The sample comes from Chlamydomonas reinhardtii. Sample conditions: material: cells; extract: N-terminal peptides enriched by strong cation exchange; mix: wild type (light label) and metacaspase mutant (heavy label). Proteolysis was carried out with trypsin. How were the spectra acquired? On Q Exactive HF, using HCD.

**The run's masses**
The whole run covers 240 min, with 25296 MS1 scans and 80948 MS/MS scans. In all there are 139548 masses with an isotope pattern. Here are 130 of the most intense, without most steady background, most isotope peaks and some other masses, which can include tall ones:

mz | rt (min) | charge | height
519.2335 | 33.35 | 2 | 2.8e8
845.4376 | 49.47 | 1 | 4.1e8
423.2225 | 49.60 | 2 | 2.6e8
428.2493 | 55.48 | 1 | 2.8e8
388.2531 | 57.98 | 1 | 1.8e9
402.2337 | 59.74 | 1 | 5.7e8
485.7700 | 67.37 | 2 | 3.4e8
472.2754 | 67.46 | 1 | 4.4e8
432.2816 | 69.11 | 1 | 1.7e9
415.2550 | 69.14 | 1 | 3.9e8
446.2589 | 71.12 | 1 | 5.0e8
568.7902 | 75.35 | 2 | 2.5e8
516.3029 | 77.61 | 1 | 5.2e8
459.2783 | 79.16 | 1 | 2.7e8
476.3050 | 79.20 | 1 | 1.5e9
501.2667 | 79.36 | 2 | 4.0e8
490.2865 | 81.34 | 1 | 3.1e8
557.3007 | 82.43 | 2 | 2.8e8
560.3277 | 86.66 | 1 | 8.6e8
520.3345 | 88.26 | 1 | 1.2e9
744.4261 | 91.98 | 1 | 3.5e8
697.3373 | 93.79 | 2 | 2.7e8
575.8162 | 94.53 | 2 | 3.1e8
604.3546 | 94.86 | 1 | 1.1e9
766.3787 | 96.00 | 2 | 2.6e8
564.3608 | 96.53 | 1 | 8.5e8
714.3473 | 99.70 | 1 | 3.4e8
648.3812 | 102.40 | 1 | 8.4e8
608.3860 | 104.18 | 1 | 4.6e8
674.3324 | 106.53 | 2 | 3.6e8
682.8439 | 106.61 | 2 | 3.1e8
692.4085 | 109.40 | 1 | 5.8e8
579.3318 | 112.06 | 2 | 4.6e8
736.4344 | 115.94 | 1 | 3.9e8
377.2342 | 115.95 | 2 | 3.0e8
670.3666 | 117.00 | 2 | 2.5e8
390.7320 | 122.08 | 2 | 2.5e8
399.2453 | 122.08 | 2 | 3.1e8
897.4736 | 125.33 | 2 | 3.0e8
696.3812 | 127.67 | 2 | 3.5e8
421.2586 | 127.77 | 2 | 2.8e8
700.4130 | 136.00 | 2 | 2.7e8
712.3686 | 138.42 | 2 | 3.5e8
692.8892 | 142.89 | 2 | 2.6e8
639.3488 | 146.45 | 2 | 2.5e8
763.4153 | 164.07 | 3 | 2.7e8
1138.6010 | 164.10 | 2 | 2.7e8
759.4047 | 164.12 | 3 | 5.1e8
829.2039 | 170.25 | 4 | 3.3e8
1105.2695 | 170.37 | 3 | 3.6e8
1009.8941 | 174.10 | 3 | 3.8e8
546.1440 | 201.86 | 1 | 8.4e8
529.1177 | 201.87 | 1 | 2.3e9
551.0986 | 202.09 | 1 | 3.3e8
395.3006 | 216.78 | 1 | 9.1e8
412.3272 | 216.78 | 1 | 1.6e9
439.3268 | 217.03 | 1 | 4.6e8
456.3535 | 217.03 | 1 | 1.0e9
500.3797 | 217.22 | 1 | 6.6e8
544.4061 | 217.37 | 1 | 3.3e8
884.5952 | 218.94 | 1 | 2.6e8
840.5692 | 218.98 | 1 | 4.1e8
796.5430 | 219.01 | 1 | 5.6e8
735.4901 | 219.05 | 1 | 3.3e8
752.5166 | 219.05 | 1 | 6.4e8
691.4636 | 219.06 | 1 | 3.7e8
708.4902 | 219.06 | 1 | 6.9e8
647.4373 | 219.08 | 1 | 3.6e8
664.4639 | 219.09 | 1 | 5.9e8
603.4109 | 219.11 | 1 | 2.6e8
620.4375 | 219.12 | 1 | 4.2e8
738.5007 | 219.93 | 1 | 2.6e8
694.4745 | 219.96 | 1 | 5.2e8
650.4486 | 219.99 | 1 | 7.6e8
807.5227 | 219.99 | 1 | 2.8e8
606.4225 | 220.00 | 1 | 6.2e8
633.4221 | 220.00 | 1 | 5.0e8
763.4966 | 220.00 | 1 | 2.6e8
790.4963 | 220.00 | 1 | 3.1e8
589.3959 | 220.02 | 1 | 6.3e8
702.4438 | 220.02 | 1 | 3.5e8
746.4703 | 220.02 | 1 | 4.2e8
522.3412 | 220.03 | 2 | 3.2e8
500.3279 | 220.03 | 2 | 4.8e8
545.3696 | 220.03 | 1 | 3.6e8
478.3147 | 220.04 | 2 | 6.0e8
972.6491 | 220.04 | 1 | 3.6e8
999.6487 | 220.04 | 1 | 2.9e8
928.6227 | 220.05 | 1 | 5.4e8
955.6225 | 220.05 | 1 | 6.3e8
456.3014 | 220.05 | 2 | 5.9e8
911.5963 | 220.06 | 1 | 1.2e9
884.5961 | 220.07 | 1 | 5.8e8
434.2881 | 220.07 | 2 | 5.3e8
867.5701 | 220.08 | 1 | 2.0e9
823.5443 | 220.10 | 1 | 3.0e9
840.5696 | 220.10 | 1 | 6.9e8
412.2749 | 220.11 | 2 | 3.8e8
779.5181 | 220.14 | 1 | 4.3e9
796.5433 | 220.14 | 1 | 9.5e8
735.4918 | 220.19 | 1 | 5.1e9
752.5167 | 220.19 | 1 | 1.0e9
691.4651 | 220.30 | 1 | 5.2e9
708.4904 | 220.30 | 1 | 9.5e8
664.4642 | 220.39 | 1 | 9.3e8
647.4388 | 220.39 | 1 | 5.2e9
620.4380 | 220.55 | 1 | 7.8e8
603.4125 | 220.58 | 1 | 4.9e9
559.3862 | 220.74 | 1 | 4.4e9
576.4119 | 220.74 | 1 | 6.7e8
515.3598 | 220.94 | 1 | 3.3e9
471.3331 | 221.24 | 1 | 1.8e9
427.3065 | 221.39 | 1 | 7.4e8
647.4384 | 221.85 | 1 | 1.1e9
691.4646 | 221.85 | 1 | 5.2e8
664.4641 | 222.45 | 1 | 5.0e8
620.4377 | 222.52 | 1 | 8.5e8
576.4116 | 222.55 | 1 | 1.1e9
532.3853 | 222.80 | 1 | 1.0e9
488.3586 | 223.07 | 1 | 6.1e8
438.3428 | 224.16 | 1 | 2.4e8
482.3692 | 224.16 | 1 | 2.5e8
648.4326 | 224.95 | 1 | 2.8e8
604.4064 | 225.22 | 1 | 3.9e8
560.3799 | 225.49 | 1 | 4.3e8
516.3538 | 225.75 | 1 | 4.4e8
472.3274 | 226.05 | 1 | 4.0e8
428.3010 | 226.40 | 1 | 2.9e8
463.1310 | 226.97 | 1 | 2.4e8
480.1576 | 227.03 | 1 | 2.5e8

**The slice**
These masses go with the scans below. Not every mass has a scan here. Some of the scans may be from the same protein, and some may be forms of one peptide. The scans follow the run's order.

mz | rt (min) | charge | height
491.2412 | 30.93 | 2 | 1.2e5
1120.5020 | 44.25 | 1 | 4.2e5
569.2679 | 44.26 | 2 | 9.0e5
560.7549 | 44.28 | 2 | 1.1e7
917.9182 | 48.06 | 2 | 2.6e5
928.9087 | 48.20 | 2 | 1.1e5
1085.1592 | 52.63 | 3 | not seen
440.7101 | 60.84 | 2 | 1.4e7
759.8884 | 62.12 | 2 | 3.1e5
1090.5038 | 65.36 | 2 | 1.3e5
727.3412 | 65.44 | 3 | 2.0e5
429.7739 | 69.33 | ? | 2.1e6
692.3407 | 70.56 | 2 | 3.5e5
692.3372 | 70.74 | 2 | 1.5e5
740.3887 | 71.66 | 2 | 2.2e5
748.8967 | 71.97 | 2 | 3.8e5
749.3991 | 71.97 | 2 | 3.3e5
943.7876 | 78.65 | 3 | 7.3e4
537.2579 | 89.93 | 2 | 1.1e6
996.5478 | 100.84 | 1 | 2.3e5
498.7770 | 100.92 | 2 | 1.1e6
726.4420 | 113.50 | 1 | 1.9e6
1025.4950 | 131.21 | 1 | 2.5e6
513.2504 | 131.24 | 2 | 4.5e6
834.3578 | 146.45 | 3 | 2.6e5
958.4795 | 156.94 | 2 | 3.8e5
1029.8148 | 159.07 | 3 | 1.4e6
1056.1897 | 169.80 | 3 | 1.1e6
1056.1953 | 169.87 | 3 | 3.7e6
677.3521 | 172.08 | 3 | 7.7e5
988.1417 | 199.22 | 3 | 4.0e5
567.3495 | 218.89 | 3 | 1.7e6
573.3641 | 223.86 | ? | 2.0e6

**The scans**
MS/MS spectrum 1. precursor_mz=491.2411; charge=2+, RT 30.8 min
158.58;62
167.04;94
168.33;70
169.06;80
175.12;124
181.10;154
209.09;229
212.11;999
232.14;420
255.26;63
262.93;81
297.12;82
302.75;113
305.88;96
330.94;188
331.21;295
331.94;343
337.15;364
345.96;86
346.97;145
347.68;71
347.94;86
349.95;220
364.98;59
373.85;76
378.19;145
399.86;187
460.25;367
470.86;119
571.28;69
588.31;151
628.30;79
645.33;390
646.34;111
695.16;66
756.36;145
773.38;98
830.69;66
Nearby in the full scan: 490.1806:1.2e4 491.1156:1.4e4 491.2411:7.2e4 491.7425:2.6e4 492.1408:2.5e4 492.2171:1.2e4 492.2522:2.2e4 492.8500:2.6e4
Peaks accounted for: 175.12 is y1 +R, 232.14 is y2 +G, 331.21 is y3 +V, 460.25 is y4 +E, 588.31 is y5 +Q, 645.33 is y6 +G, 209.09 is b2 +[Gln->pyro-Glu]-QP, 337.15 is b3 +Q, 571.28 is y5-NH3, 628.30 is y6-NH3, 756.36 is y7-NH3, 378.19 is y7-H2O²⁺, 181.10 is a2
Candidate: [Gln->pyro-Glu]-QPQGQEVGR (confidence 99%)
Protein: Nucleotide-diphospho-sugar transferase domain-containing protein (CHLRE_09g413800v5, A0A2K3DFV3)

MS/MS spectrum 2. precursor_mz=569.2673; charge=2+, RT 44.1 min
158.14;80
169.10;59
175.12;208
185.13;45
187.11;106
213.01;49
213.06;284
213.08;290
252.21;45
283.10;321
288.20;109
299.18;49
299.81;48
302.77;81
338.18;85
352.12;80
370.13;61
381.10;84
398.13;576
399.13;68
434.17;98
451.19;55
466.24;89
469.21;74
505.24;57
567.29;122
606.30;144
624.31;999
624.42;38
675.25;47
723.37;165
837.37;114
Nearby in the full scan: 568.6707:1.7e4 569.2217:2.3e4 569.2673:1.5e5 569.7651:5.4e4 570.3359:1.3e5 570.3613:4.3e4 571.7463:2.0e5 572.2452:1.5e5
Peaks accounted for: 175.12 is y1 +R, 338.18 is y2 +Y, 466.24 is y3 +Q, 567.29 is y4 +T, 624.31 is y5 +G, 723.37 is y6 +V, 505.24 is y9²⁺ +GND, 606.30 is y5-H2O, 283.10 is b3-NH3, 398.13 is b4-NH3
Candidate: QGNDVGTQYR (confidence 99%)
Protein: peptidylprolyl isomerase (CHLRE_01g012150v5, A0A2K3E5I4)

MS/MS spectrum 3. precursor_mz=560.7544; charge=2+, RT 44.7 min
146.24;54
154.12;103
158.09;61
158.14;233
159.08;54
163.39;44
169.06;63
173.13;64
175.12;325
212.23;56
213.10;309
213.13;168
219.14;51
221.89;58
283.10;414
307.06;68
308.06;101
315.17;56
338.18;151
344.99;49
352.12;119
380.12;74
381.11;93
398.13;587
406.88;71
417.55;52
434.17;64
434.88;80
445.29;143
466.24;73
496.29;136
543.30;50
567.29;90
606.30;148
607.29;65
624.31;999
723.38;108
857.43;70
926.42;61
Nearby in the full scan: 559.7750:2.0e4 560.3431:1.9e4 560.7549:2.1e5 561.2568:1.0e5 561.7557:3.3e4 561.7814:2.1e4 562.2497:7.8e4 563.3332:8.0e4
Relative to scan 2, the neutral mass is about 17.03 Da lighter. Shared peaks include scan 2's y1, y2, y3, y4, y5 and y6.
Peaks accounted for: 175.12 is y1 +R, 338.18 is y2 +Y, 466.24 is y3 +Q, 567.29 is y4 +T, 624.31 is y5 +G, 723.38 is y6 +V, 169.06 is b2 +[Gln->pyro-Glu]-QG, 283.10 is b3 +N, 398.13 is b4 +D, 158.09 is y1-NH3, 606.30 is y5-H2O, 607.29 is y5-NH3, 380.12 is b4-H2O, 381.11 is b4-NH3, 159.08 is internal-GT
Candidate: [Gln->pyro-Glu]-QGNDVGTQYR (confidence 99%)
Protein: peptidylprolyl isomerase (CHLRE_01g012150v5, A0A2K3E5I4)

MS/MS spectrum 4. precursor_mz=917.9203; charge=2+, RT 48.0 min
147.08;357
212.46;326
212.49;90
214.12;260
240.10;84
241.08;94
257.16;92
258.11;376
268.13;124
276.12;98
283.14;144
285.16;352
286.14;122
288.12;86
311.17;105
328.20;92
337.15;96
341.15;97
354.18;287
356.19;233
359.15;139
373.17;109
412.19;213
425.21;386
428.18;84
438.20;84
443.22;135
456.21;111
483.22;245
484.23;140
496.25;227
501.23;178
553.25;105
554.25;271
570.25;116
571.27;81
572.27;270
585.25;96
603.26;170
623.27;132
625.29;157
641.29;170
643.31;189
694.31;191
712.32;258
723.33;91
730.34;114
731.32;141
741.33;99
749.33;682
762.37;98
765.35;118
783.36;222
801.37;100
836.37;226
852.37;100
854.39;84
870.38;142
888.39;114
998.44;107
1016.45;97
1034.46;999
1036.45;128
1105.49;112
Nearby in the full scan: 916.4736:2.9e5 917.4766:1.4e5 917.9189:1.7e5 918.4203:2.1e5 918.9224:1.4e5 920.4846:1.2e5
Peaks accounted for: 147.08 is y1 +Q, 276.12 is y2 +E, 749.33 is y7, 836.37 is y8 +S, 1034.46 is y10 +PT, 1105.49 is y11 +A, 214.12 is b3 +AAA, 285.16 is b4 +A, 356.19 is b5 +A, 443.22 is b6 +S, 572.27 is b7 +E, 643.31 is b8 +A, 730.34 is b9 +S, 801.37 is b10 +A, 258.11 is y2-H2O, 359.15 is y3-H2O, 731.32 is y7-H2O, 1016.45 is y10-H2O, 425.21 is b6-H2O, 554.25 is b7-H2O, 625.29 is b8-H2O, 712.32 is b9-H2O, 783.36 is b10-H2O, 257.16 is a4, 328.20 is a5, 268.13 is internal-PTS-H2O, 286.14 is internal-PTS, 288.12 is internal-ASE, 373.17 is internal-SPTS, 571.27 is internal-PTSPTS, 603.26 is internal-PTSSTE
Candidate: AAAAASEASAPTSPTSSTEQ (confidence 99%)
Protein: Uncharacterized protein (CHLRE_03g167400v5, A0A2K3DWT8)

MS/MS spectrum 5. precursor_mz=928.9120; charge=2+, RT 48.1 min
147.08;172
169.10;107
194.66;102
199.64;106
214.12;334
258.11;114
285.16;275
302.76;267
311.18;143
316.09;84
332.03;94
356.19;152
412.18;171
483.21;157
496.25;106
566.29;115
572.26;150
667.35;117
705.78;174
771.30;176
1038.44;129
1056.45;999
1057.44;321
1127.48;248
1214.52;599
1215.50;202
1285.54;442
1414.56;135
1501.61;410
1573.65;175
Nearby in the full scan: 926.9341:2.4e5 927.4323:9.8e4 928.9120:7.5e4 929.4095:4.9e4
Peaks accounted for: 147.08 is y1 +Q, 771.30 is y7, 1056.45 is y10 +PTS, 1127.48 is y11 +A, 1214.52 is y12 +S, 1285.54 is y13 +A, 1501.61 is y15 +SE, 214.12 is b3 +AAA, 285.16 is b4 +A, 356.19 is b5 +A, 572.26 is b7 +SE, 1038.44 is y10-H2O, 169.10 is internal-AP
Candidate: AAAAASEASAPTSPTSSTEQ with a sodium ion in place of a proton (+21.982 Da) (unlocalised) (confidence 40%)
Protein: Uncharacterized protein (CHLRE_03g167400v5, A0A2K3DWT8), if the peptide is right

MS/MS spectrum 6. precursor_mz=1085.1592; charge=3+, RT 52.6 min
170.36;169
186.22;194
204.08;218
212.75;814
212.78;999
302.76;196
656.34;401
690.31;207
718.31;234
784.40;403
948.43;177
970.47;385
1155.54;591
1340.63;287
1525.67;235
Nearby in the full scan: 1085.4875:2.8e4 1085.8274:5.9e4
Peaks accounted for: 656.34 is y8, 784.40 is y10 +GA, 970.47 is y12 +GE, 1155.54 is y14 +GQ, 1340.63 is y16 +GQ, 948.43 is y22²⁺, 718.31 is b7, 1525.67 is b16-H2O, 690.31 is a7
Candidate: EAM[Oxidation]AEAVAGQAQGQGQGQGQGQGQGEGAGGAAAGPR (confidence 60%)
Protein: Uncharacterized protein (CHLRE_09g401400v5, A0A2K3DCS8), if the peptide is right

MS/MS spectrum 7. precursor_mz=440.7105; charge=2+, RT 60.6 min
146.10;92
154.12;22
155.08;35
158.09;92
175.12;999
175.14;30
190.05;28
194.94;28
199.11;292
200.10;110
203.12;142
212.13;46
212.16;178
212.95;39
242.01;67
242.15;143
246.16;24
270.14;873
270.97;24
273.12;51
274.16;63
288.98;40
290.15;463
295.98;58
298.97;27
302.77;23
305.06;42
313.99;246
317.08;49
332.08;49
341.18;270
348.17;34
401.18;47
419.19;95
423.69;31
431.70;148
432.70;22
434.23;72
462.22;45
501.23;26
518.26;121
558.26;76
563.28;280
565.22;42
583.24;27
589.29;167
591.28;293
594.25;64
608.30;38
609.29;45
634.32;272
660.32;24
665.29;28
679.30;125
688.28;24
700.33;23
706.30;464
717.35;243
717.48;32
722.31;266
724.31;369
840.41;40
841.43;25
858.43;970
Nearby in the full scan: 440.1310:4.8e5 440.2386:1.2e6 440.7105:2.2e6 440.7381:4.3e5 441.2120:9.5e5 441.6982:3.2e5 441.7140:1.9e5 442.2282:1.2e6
Peaks accounted for: 175.12 is y1 +R, 290.15 is y2 +D, 518.26 is y4 +DI, 589.29 is y5 +A, 717.35 is y6 +Q, 591.28 is b5, 706.30 is b6 +D, 158.09 is y1-NH3, 273.12 is y2-NH3, 501.23 is y4-NH3, 700.33 is y6-NH3, 563.28 is a5, 431.70 is parent-H2O²⁺
Candidate: YQADIDR (confidence 95%)
Protein: Uncharacterized protein (CHLRE_12g517150v5, A8J6A7)

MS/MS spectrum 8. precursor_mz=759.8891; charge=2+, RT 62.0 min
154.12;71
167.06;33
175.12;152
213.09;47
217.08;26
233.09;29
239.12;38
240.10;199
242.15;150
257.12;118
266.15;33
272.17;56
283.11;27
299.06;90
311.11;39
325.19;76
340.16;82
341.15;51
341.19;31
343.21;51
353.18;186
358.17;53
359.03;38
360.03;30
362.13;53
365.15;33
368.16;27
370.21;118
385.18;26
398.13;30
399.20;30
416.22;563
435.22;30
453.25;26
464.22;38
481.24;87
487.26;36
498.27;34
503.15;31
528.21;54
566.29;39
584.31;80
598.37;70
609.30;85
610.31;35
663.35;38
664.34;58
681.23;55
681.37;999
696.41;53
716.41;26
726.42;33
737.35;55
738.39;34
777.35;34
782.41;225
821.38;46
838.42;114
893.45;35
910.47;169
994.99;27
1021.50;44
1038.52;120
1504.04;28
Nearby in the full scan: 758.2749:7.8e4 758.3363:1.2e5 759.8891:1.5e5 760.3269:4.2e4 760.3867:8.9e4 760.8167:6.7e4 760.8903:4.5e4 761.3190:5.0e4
Peaks accounted for: 175.12 is y1 +R, 416.22 is y4 +PGS, 487.26 is y5 +A, 584.31 is y6 +P, 681.37 is y7 +P, 341.19 is y7²⁺, 782.41 is y8 +T, 910.47 is y9 +Q, 1038.52 is y10 +Q, 240.10 is b2 +[Gln->pyro-Glu]-QQ, 353.18 is b3 +L, 481.24 is b4 +Q, 609.30 is b5 +Q, 737.35 is b6 +Q, 399.20 is y4-NH3, 663.35 is y7-H2O, 664.34 is y7-NH3, 893.45 is y9-NH3, 1021.50 is y10-NH3, 464.22 is b4-NH3, 821.38 is b7-NH3, 325.19 is a3, 453.25 is a4, 242.15 is internal-QL, 257.12 is internal-QQ, 266.15 is internal-PPA, 340.16 is internal-QQT-H2O, 358.17 is internal-QQT, 370.21 is internal-QLQ, 385.18 is internal-QQQ, 498.27 is internal-QLQQ
Candidate: [Gln->pyro-Glu]-QQLQQQTPPAPGSR (confidence 99%)
Protein: Uncharacterized protein (CHLRE_09g401400v5, A0A2K3DCS8)

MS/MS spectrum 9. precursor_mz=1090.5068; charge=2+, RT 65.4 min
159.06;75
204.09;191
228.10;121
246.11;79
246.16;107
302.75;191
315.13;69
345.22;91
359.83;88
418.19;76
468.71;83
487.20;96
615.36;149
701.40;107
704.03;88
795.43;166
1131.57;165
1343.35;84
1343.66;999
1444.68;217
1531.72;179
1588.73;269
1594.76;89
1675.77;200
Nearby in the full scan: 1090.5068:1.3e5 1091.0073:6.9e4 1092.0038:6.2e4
Peaks accounted for: 246.16 is y2 +AR, 345.22 is y3 +V, 615.36 is y6 +QAA, 1131.57 is y12, 1343.66 is y14 +PD, 1444.68 is y15 +T, 1531.72 is y16 +S, 1588.73 is y17 +G, 1675.77 is y18 +S, 246.11 is b3 +SSA, 228.10 is b3-H2O, 487.20 is b6-H2O
Candidate: SSAASTSGSTPDSASAAEQAAVAR (confidence 90%)
Protein: Helicase-associated domain-containing protein (CHLRE_16g650350v5, A8J9I2)

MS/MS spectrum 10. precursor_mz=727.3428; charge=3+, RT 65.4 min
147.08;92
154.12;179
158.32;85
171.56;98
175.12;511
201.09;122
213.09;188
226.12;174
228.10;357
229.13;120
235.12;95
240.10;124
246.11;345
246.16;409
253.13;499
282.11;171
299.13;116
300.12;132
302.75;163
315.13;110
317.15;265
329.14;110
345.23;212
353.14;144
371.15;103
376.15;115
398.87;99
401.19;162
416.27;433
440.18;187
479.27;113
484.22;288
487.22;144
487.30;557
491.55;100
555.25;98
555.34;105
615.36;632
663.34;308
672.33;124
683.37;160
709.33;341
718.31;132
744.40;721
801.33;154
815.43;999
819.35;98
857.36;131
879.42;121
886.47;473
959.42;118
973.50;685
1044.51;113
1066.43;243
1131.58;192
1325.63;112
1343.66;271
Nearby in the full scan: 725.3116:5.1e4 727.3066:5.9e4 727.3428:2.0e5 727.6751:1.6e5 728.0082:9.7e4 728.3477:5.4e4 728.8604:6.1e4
Same neutral mass as scan 9, at another charge and at about the same time. Shared peaks include scan 9's b3, y2, y3, y6, y12 and y14.
Peaks accounted for: 175.12 is y1 +R, 246.16 is y2 +A, 345.23 is y3 +V, 416.27 is y4 +A, 487.30 is y5 +A, 615.36 is y6 +Q, 744.40 is y7 +E, 815.43 is y8 +A, 886.47 is y9 +A, 973.50 is y10 +S, 1131.58 is y12 +SA, 1343.66 is y14 +PD, 672.33 is y14²⁺, 246.11 is b3 +SSA, 317.15 is b4 +A, 229.13 is y2-NH3, 1325.63 is y14-H2O, 228.10 is b3-H2O, 299.13 is b4-H2O, 718.31 is b9-H2O, 819.35 is b10-H2O, 147.08 is a2, 201.09 is internal-AE, 213.09 is internal-PD, 282.11 is internal-PDS-H2O, 300.12 is internal-PDS, 329.14 is internal-AEQ, 371.15 is internal-PDSA
Candidate: SSAASTSGSTPDSASAAEQAAVAR (confidence 99%)
Protein: Helicase-associated domain-containing protein (CHLRE_16g650350v5, A8J9I2)

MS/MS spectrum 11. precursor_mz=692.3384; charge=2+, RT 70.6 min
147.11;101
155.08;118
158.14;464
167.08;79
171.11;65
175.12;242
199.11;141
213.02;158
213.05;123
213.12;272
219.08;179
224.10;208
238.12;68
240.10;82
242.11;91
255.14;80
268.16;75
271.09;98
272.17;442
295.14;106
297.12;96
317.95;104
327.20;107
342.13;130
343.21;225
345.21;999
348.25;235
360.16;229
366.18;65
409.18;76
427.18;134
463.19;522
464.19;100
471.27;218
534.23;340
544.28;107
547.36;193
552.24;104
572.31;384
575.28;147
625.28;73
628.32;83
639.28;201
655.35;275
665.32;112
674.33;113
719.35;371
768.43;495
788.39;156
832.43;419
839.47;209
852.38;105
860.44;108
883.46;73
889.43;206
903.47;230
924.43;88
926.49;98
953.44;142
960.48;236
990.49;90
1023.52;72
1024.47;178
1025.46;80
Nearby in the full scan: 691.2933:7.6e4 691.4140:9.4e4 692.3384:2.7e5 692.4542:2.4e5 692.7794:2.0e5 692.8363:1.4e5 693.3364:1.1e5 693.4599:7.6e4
Peaks accounted for: 175.12 is y1 +R, 272.17 is y2 +P, 343.21 is y3 +A, 471.27 is y5 +GA, 572.31 is y6 +T, 719.35 is y7 +M[Oxidation], 832.43 is y8 +L, 903.47 is y9 +A, 544.28 is y11²⁺ +PS, 240.10 is b2 +[Gln->pyro-Glu]-QQ, 297.12 is b3 +G, 552.24 is b6 +PSA, 665.32 is b7 +L, 255.14 is y2-NH3, 655.35 is y7-CH4SO, 768.43 is y8-CH4SO, 839.47 is y9-CH4SO, 463.19 is b5-H2O, 534.23 is b6-H2O, 224.10 is internal-GPS-H2O, 242.11 is internal-GPS
Candidate: [Gln->pyro-Glu]-QQGPSALM[Oxidation]TGAAPR (confidence 99%)
Protein: Mitochondrial carrier protein (CHLRE_06g286050v5, A0A2K3DPZ8)

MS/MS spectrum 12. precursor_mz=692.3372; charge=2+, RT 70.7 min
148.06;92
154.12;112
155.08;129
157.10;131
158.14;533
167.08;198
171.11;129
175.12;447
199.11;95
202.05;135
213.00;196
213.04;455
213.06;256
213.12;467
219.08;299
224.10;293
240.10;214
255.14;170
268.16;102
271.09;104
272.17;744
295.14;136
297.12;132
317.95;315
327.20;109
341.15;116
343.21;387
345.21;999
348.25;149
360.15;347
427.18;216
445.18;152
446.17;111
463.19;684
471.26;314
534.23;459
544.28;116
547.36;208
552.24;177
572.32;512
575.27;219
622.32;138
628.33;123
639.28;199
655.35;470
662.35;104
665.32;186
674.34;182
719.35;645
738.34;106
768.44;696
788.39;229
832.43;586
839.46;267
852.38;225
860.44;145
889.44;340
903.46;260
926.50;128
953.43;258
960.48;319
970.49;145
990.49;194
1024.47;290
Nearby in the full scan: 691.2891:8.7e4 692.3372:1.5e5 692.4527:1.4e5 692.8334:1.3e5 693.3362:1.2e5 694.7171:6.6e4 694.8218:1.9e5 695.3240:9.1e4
The same precursor as scan 11 and at about the same time. Shared peaks include scan 11's y2, y3, y5, y6, y7, y8, y9 and y11²⁺.
Peaks accounted for: 175.12 is y1 +R, 272.17 is y2 +P, 343.21 is y3 +A, 471.26 is y5 +GA, 572.32 is y6 +T, 719.35 is y7 +M[Oxidation], 832.43 is y8 +L, 903.46 is y9 +A, 990.49 is y10 +S, 544.28 is y11²⁺ +P, 240.10 is b2 +[Gln->pyro-Glu]-QQ, 297.12 is b3 +G, 552.24 is b6 +PSA, 665.32 is b7 +L, 255.14 is y2-NH3, 655.35 is y7-CH4SO, 768.44 is y8-CH4SO, 839.46 is y9-CH4SO, 926.50 is y10-CH4SO, 463.19 is b5-H2O, 534.23 is b6-H2O
Candidate: [Gln->pyro-Glu]-QQGPSALM[Oxidation]TGAAPR (confidence 99%)
Protein: Mitochondrial carrier protein (CHLRE_06g286050v5, A0A2K3DPZ8)

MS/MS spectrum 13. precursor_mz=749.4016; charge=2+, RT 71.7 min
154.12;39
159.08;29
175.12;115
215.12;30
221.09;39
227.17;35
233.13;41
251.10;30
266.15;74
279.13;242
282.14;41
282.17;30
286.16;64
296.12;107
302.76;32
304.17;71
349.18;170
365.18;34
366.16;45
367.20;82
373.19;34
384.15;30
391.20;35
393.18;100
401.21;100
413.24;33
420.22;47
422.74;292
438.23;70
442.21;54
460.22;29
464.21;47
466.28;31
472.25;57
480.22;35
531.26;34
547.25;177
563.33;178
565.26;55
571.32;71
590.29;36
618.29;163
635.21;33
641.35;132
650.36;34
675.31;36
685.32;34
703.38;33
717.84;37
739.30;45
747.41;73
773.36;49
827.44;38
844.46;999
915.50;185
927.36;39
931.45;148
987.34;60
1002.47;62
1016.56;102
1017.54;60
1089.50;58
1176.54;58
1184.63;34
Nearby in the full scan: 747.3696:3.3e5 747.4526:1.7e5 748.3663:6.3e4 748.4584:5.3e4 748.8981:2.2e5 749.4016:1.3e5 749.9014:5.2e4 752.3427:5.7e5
Peaks accounted for: 175.12 is y1 +R, 466.28 is y4 +PPP, 563.33 is y5 +P, 650.36 is y6 +S, 747.41 is y7 +P, 844.46 is y8 +P, 422.74 is y8²⁺, 915.50 is y9 +A, 1016.56 is y10 +T, 1184.63 is y12 +PA, 641.35 is y13²⁺ +P, 827.44 is y8-NH3, 296.12 is b3-NH3, 393.18 is b4-NH3, 464.21 is b5-NH3, 565.26 is b6-NH3, 266.15 is internal-PPA, 367.20 is internal-PPAT, 438.23 is internal-PPATA
Candidate: QSPPATAPPSPPPPR selected as M+1 (confidence 90%); or Q[Deamidated]SPPATAPPSPPPPR (confidence 5%)
Protein: Phosphoglycerate mutase (CHLRE_05g232550v5, A0A2K3DRW1)

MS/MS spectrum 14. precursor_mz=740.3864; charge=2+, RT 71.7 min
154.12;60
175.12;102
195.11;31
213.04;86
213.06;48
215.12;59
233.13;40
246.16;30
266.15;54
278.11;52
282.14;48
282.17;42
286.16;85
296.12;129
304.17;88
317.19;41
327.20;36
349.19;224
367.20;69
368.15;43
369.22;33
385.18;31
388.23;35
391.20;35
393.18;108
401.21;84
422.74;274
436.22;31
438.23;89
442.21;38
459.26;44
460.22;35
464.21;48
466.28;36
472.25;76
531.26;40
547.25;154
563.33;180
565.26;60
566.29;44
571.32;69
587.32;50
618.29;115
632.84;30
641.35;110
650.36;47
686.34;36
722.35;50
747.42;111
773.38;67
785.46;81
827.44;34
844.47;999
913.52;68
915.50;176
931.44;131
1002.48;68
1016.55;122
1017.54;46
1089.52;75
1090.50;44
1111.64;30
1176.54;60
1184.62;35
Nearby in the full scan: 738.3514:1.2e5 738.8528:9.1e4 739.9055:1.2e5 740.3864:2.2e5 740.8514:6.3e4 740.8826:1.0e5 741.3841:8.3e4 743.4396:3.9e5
Peaks accounted for: 175.12 is y1 +R, 369.22 is y3 +PP, 466.28 is y4 +P, 563.33 is y5 +P, 650.36 is y6 +S, 747.42 is y7 +P, 844.47 is y8 +P, 422.74 is y8²⁺, 915.50 is y9 +A, 1016.55 is y10 +T, 641.35 is y13²⁺ +PPA, 296.12 is b3 +[Gln->pyro-Glu]-QSP, 393.18 is b4 +P, 464.21 is b5 +A, 565.26 is b6 +T, 827.44 is y8-NH3, 278.11 is b3-H2O, 547.25 is b6-H2O, 618.29 is b7-H2O, 436.22 is a5, 195.11 is internal-PP, 266.15 is internal-PPA, 282.14 is internal-SPP, 367.20 is internal-PPAT, 438.23 is internal-PPATA
Candidate: [Gln->pyro-Glu]-QSPPATAPPSPPPPR (confidence 99%)
Protein: Phosphoglycerate mutase (CHLRE_05g232550v5, A0A2K3DRW1)

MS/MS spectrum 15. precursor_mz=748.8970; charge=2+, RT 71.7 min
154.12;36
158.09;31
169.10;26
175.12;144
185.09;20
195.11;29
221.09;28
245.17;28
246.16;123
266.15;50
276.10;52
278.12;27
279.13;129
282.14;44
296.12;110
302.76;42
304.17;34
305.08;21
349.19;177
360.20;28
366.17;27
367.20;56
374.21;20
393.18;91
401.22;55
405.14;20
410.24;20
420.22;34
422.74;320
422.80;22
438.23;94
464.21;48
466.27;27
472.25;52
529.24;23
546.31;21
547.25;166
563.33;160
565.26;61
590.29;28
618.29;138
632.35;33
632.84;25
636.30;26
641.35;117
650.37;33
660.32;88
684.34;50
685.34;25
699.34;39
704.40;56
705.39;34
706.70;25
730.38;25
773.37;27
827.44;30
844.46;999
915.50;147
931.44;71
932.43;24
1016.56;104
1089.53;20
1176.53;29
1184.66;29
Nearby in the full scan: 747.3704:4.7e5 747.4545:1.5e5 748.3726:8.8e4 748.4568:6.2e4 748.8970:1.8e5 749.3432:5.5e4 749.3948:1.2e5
Relative to scan 14, this peptide measures about 17.02 Da heavier. Shared peaks include that scan's y4, y5, y6, y8, y8²⁺, y9, y10 and y13²⁺.
Peaks accounted for: 175.12 is y1 +R, 466.27 is y4 +PPP, 563.33 is y5 +P, 650.37 is y6 +S, 374.21 is y7²⁺ +P, 844.46 is y8 +P, 422.74 is y8²⁺, 915.50 is y9 +A, 1016.56 is y10 +T, 1184.66 is y12 +PA, 641.35 is y13²⁺ +P, 158.09 is y1-NH3, 546.31 is y5-NH3, 632.35 is y6-H2O, 730.38 is y7-NH3, 827.44 is y8-NH3, 632.84 is y13-NH3²⁺, 296.12 is b3-NH3, 393.18 is b4-NH3, 464.21 is b5-NH3, 565.26 is b6-NH3, 636.30 is b7-NH3, 169.10 is internal-PA, 185.09 is internal-SP, 195.11 is internal-PP, 266.15 is internal-PPA, 282.14 is internal-SPP, 367.20 is internal-PPAT, 438.23 is internal-PPATA
Candidate: QSPPATAPPSPPPPR (confidence 99%)
Protein: Phosphoglycerate mutase (CHLRE_05g232550v5, A0A2K3DRW1)

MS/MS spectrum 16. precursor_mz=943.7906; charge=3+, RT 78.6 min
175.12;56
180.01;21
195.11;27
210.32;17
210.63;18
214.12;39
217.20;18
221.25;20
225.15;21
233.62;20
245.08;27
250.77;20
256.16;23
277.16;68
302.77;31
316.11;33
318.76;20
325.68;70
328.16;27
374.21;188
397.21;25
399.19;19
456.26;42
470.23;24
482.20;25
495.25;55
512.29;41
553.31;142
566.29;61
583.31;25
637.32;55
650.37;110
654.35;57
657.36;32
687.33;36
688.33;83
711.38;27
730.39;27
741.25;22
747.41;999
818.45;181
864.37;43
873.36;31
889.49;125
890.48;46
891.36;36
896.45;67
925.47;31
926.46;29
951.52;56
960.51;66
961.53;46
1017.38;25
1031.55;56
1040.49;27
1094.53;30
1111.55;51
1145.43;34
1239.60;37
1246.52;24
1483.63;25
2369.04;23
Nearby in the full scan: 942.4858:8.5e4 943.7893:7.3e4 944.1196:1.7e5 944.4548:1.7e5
Peaks accounted for: 175.12 is y1 +R, 456.26 is y4 +PPS, 553.31 is y5 +P, 277.16 is y5²⁺, 650.37 is y6 +P, 325.68 is y6²⁺, 747.41 is y7 +P, 374.21 is y7²⁺, 818.45 is y8 +A, 889.49 is y9 +A, 960.51 is y10 +A, 1031.55 is y11 +A, 256.16 is b3 +LAA, 512.29 is b6 +ANA, 583.31 is b7 +A, 654.35 is b8 +A, 711.38 is b9 +G, 896.45 is b12 +GGA, 1111.55 is b15 +GSA, 1239.60 is b17 +GA, 730.39 is y7-NH3, 495.25 is b6-NH3, 566.29 is b7-NH3, 637.32 is b8-NH3, 1094.53 is b15-NH3, 195.11 is internal-PP, 214.12 is internal-AAA, 245.08 is internal-DE, 316.11 is internal-ADE
Candidate: LAAANAAAGGGAGSAGADEDEAAAAAPPPPPSR (confidence 99%)
Protein: S1 motif domain-containing protein (CHLRE_12g496450v5, A0A2K3D3J5)

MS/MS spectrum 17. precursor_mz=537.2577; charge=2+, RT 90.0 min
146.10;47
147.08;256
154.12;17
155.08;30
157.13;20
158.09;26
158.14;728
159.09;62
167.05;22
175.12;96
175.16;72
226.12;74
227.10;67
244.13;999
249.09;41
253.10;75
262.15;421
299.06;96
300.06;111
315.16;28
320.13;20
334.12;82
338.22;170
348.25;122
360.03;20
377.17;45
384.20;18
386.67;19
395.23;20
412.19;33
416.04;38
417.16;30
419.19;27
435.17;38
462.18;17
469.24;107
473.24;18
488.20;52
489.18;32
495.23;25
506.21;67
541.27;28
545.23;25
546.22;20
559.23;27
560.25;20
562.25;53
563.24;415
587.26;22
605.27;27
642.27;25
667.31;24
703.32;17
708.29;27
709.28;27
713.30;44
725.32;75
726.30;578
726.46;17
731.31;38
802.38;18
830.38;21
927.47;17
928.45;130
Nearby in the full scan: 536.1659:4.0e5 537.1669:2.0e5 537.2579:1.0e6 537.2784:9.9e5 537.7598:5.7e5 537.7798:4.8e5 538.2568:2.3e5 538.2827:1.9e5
Peaks accounted for: 147.08 is y1 +Q, 244.13 is y2 +P, 315.16 is y3 +A, 469.24 is y5 +PG, 334.12 is b2 +WM[Oxidation], 435.17 is b3 +T, 506.21 is b4 +A, 605.27 is b5 +V, 830.38 is b8 +PGA, 226.12 is y2-H2O, 227.10 is y2-NH3, 417.16 is b3-H2O, 488.20 is b4-H2O, 541.27 is b5-CH4SO, 587.26 is b5-H2O, 320.13 is internal-M[Oxidation]TA, 419.19 is internal-M[Oxidation]TAV, 159.09 is imm W
Candidate: WM[Oxidation]TAVPGAPQ (confidence 98%)
Protein: Uncharacterized protein (CHLRE_02g099650v5, A0A2K3E261)

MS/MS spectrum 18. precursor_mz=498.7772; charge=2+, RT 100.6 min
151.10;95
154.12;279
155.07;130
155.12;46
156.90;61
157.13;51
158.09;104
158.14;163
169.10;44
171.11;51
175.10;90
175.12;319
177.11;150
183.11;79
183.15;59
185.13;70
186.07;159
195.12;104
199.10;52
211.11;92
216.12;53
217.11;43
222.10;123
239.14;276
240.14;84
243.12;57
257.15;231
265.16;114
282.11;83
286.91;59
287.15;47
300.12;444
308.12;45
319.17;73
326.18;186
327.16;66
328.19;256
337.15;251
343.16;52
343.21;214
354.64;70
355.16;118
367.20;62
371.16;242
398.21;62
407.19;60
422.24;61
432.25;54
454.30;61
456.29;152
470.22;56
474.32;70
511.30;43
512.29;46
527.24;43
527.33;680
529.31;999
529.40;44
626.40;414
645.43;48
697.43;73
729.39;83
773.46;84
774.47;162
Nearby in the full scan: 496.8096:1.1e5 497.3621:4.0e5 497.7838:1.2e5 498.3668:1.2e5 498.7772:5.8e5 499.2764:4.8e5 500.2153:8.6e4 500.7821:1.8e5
Peaks accounted for: 175.12 is y1 +R, 319.17 is y3 +GS, 432.25 is y4 +L, 529.31 is y5 +P, 265.16 is y5²⁺, 211.11 is b2 +[Gln->pyro-Glu]-QV, 355.16 is b4 +GS, 158.09 is y1-NH3, 511.30 is y5-H2O, 512.29 is y5-NH3, 337.15 is b4-H2O, 183.11 is a2, 240.14 is a3, 327.16 is a4
Candidate: [Gln->pyro-Glu]-QVGSIPLGSR (confidence 85%)
Protein: Uncharacterized protein (CHLRE_03g163700v5, A0A2K3DWL3)

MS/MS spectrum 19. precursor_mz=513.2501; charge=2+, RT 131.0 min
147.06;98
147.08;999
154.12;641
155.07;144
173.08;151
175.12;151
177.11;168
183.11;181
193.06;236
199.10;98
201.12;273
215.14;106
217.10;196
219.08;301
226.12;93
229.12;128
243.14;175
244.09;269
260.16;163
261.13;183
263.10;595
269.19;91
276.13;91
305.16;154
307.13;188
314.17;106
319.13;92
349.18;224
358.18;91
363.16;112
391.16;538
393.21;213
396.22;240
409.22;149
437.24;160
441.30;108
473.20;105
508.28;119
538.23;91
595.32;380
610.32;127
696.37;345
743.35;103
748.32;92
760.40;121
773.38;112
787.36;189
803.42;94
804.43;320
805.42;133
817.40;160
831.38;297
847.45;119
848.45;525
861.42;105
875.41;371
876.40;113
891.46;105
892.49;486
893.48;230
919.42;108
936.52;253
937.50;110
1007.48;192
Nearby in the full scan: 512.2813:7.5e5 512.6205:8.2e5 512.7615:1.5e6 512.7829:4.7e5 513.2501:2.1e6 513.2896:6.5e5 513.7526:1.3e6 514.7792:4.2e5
Peaks accounted for: 147.08 is y1 +Q, 260.16 is y2 +I, 229.12 is b2 +EV, 243.14 is y2-NH3, 358.18 is b3-H2O, 473.20 is b4-H2O, 748.32 is b6-H2O, 861.42 is b7-H2O, 201.12 is a2
Candidate: EVFDQFIQ (confidence 85%)
Protein: Threonine dehydratase (CHLRE_02g073200v5, A0A2K3DZY2)

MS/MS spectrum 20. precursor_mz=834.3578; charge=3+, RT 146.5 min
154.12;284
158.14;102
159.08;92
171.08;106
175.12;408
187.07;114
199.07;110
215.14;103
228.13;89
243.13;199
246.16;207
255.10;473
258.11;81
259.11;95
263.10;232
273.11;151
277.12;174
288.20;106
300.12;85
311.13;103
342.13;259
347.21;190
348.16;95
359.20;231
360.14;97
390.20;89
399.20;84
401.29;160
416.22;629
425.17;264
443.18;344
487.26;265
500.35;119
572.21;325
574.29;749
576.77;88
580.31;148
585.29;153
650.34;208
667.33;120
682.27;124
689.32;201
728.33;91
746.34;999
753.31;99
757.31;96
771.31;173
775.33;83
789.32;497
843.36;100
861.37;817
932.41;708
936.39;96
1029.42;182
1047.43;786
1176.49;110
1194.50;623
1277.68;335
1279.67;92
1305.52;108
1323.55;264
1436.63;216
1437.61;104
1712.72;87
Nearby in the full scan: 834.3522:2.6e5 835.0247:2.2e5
Peaks accounted for: 175.12 is y1 +R, 359.20 is y3 +PS, 416.22 is y4 +G, 487.26 is y5 +A, 574.29 is y6 +S, 689.32 is y7 +D, 746.34 is y8 +G, 861.37 is y9 +D, 932.41 is y10 +A, 1047.43 is y11 +D, 1194.50 is y12 +F, 1323.55 is y13 +E, 1436.63 is y14 +L, 273.11 is b2 +[Acetyl]-TE, 360.14 is b3 +S, 789.32 is b7, 936.39 is b8 +F, 399.20 is y4-NH3, 728.33 is y8-H2O, 843.36 is y9-H2O, 1029.42 is y11-H2O, 1176.49 is y12-H2O, 1305.52 is y13-H2O, 255.10 is b2-H2O, 342.13 is b3-H2O, 443.18 is b4-H2O, 572.21 is b5-H2O, 771.31 is b7-H2O, 1437.61 is b12-NH3, 159.08 is internal-SA, 187.07 is internal-DA, 215.14 is internal-EL-CO, 243.13 is internal-EL, 258.11 is internal-EQ, 259.11 is internal-FE-H2O, 263.10 is internal-FD, 277.12 is internal-FE, 348.16 is internal-AFE, 390.20 is internal-FEL
Candidate: [Acetyl]-TESTEQAFELEFDADGDSAGPSR (confidence 99%)
Protein: ELMO domain-containing protein (CHLRE_17g722100v5, A0A2K3CQD2)

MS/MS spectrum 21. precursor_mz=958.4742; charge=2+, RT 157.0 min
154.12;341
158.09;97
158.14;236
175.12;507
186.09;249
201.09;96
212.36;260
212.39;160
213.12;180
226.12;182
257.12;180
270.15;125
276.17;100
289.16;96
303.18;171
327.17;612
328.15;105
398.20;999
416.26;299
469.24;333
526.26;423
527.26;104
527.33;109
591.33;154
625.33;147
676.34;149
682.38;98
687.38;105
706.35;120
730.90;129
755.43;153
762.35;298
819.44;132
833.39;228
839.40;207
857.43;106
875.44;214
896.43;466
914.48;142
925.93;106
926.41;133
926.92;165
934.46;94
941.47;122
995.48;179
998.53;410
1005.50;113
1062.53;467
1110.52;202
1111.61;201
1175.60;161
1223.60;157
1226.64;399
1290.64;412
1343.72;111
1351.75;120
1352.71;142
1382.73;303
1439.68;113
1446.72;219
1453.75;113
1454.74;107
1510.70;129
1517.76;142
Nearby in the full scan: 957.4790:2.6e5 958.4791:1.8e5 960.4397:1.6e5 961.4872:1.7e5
Peaks accounted for: nothing assigned
Candidate: none found

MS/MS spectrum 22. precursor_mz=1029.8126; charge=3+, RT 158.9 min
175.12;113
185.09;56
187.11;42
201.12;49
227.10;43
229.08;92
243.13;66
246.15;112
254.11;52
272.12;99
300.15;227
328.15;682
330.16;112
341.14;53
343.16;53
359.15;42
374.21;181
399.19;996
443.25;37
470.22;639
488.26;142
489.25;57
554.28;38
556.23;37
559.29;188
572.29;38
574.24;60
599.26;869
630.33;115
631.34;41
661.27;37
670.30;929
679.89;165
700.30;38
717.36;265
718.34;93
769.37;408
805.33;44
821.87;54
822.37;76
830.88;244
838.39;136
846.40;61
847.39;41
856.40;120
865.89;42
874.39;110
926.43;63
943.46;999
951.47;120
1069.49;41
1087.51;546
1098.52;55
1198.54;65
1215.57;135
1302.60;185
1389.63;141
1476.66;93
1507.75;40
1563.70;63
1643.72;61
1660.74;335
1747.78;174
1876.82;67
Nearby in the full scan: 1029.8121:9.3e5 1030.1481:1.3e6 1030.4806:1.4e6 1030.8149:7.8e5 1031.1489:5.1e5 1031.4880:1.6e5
Peaks accounted for: 175.12 is y1 +R, 246.15 is y2 +A, 374.21 is y4 +GA, 488.26 is y5 +N, 559.29 is y6 +A, 630.33 is y7 +A, 717.36 is y8 +S, 846.40 is y9 +E, 943.46 is y10 +P, 1087.51 is y12 +GS, 1215.57 is y13 +Q, 1302.60 is y14 +S, 1389.63 is y15 +S, 1476.66 is y16 +S, 1563.70 is y17 +S, 1660.74 is y18 +P, 830.88 is y18²⁺, 1747.78 is y19 +S, 874.39 is y19²⁺, 1876.82 is y20 +E, 229.08 is b2 +[Acetyl]-AD, 328.15 is b3 +V, 399.19 is b4 +A, 470.22 is b5 +A, 599.26 is b6 +E, 670.30 is b7 +A, 769.37 is b8 +V, 856.40 is b9 +S, 1098.52 is b11 +LE, 926.43 is y10-NH3, 1069.49 is y12-H2O, 1198.54 is y13-NH3, 1643.72 is y18-NH3, 821.87 is y18-H2O²⁺, 822.37 is y18-NH3²⁺, 838.39 is b9-H2O, 951.47 is b10-H2O, 300.15 is a3, 185.09 is internal-SP, 187.11 is internal-VS, 201.12 is internal-SL, 227.10 is internal-PE, 243.13 is internal-LE, 254.11 is internal-AAE-H2O, 272.12 is internal-AAE, 330.16 is internal-SLE, 343.16 is internal-AAEA, 359.15 is internal-SPSS, 443.25 is internal-SLEL, 574.24 is internal-PSSSSQ
Candidate: [Acetyl]-ADVAAEAVSLELESPSSSSQGSPESAANGAAR (confidence 99%)
Protein: Uncharacterized protein (CHLRE_12g546300v5, A0A2K3D6H5)

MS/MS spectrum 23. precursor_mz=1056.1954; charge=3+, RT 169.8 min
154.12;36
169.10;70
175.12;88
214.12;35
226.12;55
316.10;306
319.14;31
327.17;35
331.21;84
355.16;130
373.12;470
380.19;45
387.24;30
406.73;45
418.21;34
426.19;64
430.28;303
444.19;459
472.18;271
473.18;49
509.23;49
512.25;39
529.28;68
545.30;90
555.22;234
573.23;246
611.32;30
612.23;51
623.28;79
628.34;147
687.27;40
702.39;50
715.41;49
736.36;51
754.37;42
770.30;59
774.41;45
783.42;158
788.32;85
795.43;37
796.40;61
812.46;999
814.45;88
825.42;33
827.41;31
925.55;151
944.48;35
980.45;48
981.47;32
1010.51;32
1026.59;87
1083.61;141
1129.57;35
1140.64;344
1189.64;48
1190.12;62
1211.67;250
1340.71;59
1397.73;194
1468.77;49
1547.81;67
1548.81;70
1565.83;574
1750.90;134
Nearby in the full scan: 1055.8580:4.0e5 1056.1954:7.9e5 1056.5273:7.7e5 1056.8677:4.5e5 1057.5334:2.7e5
Peaks accounted for: 175.12 is y1 +R, 331.21 is y3 +GV, 430.28 is y4 +V, 545.30 is y5 +D, 715.41 is y7 +GL, 812.46 is y8 +P, 406.73 is y8²⁺, 925.55 is y9 +L, 1026.59 is y10 +T, 1083.61 is y11 +G, 1140.64 is y12 +G, 1211.67 is y13 +A, 1340.71 is y14 +E, 1397.73 is y15 +G, 1468.77 is y16 +A, 1565.83 is y17 +P, 783.42 is y17²⁺, 1750.90 is y19 +GQ, 795.43 is y8-NH3, 1547.81 is y17-H2O, 774.41 is y17-H2O²⁺, 169.10 is internal-PA, 214.12 is internal-NV, 226.12 is internal-QP, 319.14 is internal-GFN, 355.16 is internal-PAGE, 418.21 is internal-GFNV, 529.28 is internal-PLGFN, 628.34 is internal-PLGFNV, 1548.81 is y17-H2O isotope
Candidate: QGMGVTGGTPLGFNVGQPAGEAGGTLPGLDVGVR (confidence 99%)
Protein: peptidylprolyl isomerase (CHLRE_17g733250v5, A8JC71)

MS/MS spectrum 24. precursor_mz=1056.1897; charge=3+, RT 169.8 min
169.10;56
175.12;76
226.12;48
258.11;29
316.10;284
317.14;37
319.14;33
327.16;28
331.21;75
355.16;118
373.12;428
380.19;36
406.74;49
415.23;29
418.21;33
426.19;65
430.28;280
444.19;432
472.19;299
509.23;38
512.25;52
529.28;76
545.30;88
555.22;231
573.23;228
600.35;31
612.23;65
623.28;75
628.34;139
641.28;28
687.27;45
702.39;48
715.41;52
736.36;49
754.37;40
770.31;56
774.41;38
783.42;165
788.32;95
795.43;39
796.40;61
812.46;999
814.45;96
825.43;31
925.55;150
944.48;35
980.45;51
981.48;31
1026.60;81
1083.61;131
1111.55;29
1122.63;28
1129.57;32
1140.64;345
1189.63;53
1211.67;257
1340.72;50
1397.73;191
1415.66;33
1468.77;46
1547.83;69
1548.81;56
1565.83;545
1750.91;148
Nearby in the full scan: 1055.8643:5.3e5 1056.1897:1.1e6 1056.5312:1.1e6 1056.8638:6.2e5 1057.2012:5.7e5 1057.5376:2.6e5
The same precursor as scan 23 and at about the same time. The peaks in common include scan 23's y12, y13, y14, y15, y16, y17, y17²⁺ and y19.
Peaks accounted for: 175.12 is y1 +R, 331.21 is y3 +GV, 430.28 is y4 +V, 545.30 is y5 +D, 715.41 is y7 +GL, 812.46 is y8 +P, 406.74 is y8²⁺, 925.55 is y9 +L, 1026.60 is y10 +T, 1083.61 is y11 +G, 1140.64 is y12 +G, 1211.67 is y13 +A, 1340.72 is y14 +E, 1397.73 is y15 +G, 1468.77 is y16 +A, 1565.83 is y17 +P, 783.42 is y17²⁺, 1750.91 is y19 +GQ, 1189.63 is y25²⁺, 795.43 is y8-NH3, 1122.63 is y12-H2O, 1547.83 is y17-H2O, 1548.81 is y17-NH3, 774.41 is y17-H2O²⁺, 981.48 is b11-H2O, 169.10 is internal-PA, 226.12 is internal-QP, 258.11 is internal-AGE, 317.14 is internal-TGGT, 319.14 is internal-GFN, 355.16 is internal-PAGE, 415.23 is internal-PLGF, 418.21 is internal-GFNV, 529.28 is internal-PLGFN, 628.34 is internal-PLGFNV
Candidate: QGMGVTGGTPLGFNVGQPAGEAGGTLPGLDVGVR (confidence 90%)
Protein: peptidylprolyl isomerase (CHLRE_17g733250v5, A8JC71)

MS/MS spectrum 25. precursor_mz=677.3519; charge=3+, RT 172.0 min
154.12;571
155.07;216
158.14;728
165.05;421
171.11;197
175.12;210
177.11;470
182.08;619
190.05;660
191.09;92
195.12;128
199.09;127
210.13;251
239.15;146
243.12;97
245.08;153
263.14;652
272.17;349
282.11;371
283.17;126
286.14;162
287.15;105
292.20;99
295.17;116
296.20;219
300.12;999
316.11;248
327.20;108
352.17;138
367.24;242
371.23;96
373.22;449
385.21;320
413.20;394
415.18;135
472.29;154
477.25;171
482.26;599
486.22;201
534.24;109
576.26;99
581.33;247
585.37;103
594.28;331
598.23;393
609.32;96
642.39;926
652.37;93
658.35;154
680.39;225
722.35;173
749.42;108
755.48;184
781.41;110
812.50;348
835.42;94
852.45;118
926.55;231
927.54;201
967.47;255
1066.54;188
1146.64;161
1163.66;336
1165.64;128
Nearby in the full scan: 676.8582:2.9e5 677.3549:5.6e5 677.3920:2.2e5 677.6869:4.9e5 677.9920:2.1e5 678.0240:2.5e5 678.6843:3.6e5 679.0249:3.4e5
Peaks accounted for: 182.08 is y1 +Y, 295.17 is y2 +L, 594.28 is y5 +PSD, 171.11 is b2 +AV, 286.14 is b3 +D, 415.18 is b4 +E, 486.22 is b5 +A, 781.41 is b7 +PK[Butyryl], 852.45 is b8 +A, 967.47 is b9 +D, 1066.54 is b10 +V, 576.26 is y5-H2O, 835.42 is b8-NH3
Candidate: AVDEAPK[Butyryl]ADVVSALPSDLY (confidence 90%)
Protein: Uncharacterized protein (CHLRE_12g546300v5, A0A2K3D6H5)

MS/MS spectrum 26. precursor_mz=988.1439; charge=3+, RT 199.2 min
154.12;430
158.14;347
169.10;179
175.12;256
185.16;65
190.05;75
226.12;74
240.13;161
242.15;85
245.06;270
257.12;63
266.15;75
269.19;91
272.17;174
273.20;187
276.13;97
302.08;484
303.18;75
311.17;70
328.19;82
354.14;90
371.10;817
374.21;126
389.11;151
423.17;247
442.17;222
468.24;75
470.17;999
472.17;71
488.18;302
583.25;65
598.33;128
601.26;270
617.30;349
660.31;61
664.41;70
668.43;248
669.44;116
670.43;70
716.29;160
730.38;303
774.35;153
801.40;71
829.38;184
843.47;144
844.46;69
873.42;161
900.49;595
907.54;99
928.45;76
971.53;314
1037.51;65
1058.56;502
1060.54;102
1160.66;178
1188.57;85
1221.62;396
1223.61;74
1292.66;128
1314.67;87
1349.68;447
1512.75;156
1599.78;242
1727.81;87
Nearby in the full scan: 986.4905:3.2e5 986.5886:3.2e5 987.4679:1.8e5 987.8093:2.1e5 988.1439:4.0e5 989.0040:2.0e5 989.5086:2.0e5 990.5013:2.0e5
Peaks accounted for: 175.12 is y1 +R, 303.18 is y2 +Q, 374.21 is y3 +A, 617.30 is y5 +NE, 730.38 is y6 +I, 843.47 is y7 +L, 900.49 is y8 +G, 971.53 is y9 +A, 1058.56 is y10 +S, 1221.62 is y11 +Y, 1292.66 is y12 +A, 1349.68 is y13 +G, 1512.75 is y14 +Y, 1599.78 is y15 +S, 242.15 is internal-AGL, 328.19 is internal-VLD
Candidate: MDGSVLDIVSAFQSYGAYSAGLINEAQR (confidence 99%)
Protein: dihydroxy-acid dehydratase (CHLRE_03g206600v5, A8IX80)

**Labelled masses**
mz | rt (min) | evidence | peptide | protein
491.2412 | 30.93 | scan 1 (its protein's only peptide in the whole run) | [Gln->pyro-Glu]-QPQGQEVGR | Nucleotide-diphospho-sugar transferase domain-containing protein (A0A2K3DFV3) (rests on one peptide)
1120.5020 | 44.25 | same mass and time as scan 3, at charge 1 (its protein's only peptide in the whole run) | [Gln->pyro-Glu]-QGNDVGTQYR | peptidylprolyl isomerase (A0A2K3E5I4) (rests on one peptide)
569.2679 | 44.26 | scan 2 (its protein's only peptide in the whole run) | QGNDVGTQYR | peptidylprolyl isomerase (A0A2K3E5I4) (rests on one peptide)
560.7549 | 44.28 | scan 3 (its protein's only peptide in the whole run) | [Gln->pyro-Glu]-QGNDVGTQYR | peptidylprolyl isomerase (A0A2K3E5I4) (rests on one peptide)
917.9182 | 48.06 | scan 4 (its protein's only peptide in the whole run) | AAAAASEASAPTSPTSSTEQ | Uncharacterized protein (A0A2K3DWT8) (rests on one peptide)
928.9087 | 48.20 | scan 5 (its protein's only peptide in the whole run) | AAAAASEASAPTSPTSSTEQ with a sodium ion in place of a proton (+21.982 Da); the site is not settled (only a guess) | Uncharacterized protein (A0A2K3DWT8), if the peptide is right (rests on one peptide)
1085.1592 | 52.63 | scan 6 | EAM[Oxidation]AEAVAGQAQGQGQGQGQGQGQGEGAGGAAAGPR (uncertain) | Uncharacterized protein (A0A2K3DCS8), if the peptide is right
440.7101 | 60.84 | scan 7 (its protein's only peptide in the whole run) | YQADIDR | Uncharacterized protein (A8J6A7) (rests on one peptide)
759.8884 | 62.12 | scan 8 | [Gln->pyro-Glu]-QQLQQQTPPAPGSR | Uncharacterized protein (A0A2K3DCS8)
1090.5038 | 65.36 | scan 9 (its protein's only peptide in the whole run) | SSAASTSGSTPDSASAAEQAAVAR | Helicase-associated domain-containing protein (A8J9I2) (rests on one peptide)
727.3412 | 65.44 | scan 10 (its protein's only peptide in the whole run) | SSAASTSGSTPDSASAAEQAAVAR | Helicase-associated domain-containing protein (A8J9I2) (rests on one peptide)
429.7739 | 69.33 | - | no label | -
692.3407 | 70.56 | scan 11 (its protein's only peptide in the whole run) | [Gln->pyro-Glu]-QQGPSALM[Oxidation]TGAAPR | Mitochondrial carrier protein (A0A2K3DPZ8) (rests on one peptide)
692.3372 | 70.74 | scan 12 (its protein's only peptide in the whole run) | [Gln->pyro-Glu]-QQGPSALM[Oxidation]TGAAPR | Mitochondrial carrier protein (A0A2K3DPZ8) (rests on one peptide)
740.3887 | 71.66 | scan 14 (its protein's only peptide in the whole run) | [Gln->pyro-Glu]-QSPPATAPPSPPPPR | Phosphoglycerate mutase (A0A2K3DRW1) (rests on one peptide)
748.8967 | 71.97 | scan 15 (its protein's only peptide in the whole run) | QSPPATAPPSPPPPR | Phosphoglycerate mutase (A0A2K3DRW1) (rests on one peptide)
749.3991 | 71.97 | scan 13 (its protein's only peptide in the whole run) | QSPPATAPPSPPPPR selected as M+1 | Phosphoglycerate mutase (A0A2K3DRW1) (rests on one peptide)
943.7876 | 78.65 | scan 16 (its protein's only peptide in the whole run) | LAAANAAAGGGAGSAGADEDEAAAAAPPPPPSR | S1 motif domain-containing protein (A0A2K3D3J5) (rests on one peptide)
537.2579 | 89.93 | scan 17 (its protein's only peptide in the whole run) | WM[Oxidation]TAVPGAPQ | Uncharacterized protein (A0A2K3E261) (rests on one peptide)
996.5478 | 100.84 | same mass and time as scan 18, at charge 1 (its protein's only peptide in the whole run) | [Gln->pyro-Glu]-QVGSIPLGSR | Uncharacterized protein (A0A2K3DWL3) (rests on one peptide)
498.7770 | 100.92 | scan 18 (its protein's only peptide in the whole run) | [Gln->pyro-Glu]-QVGSIPLGSR | Uncharacterized protein (A0A2K3DWL3) (rests on one peptide)
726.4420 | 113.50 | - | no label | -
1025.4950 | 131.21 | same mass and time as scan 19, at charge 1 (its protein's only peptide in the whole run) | EVFDQFIQ | Threonine dehydratase (A0A2K3DZY2) (rests on one peptide)
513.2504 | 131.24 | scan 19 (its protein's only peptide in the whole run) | EVFDQFIQ | Threonine dehydratase (A0A2K3DZY2) (rests on one peptide)
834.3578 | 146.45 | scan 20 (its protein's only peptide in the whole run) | [Acetyl]-TESTEQAFELEFDADGDSAGPSR | ELMO domain-containing protein (A0A2K3CQD2) (rests on one peptide)
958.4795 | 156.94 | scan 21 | no label | -
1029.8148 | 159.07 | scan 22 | [Acetyl]-ADVAAEAVSLELESPSSSSQGSPESAANGAAR | Uncharacterized protein (A0A2K3D6H5)
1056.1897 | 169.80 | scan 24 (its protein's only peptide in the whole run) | QGMGVTGGTPLGFNVGQPAGEAGGTLPGLDVGVR | peptidylprolyl isomerase (A8JC71) (rests on one peptide)
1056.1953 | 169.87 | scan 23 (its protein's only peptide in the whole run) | QGMGVTGGTPLGFNVGQPAGEAGGTLPGLDVGVR | peptidylprolyl isomerase (A8JC71) (rests on one peptide)
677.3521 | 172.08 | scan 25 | AVDEAPK[Butyryl]ADVVSALPSDLY | Uncharacterized protein (A0A2K3D6H5)
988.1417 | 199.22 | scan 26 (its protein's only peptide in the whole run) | MDGSVLDIVSAFQSYGAYSAGLINEAQR | dihydroxy-acid dehydratase (A8IX80) (rests on one peptide)
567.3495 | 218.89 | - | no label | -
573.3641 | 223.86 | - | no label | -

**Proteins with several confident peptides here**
- Scans 22 and 25: 2 peptides of Uncharacterized protein (CHLRE_12g546300v5, A0A2K3D6H5). These scans cover residues 2-33 and 507-525 of its 525 residues.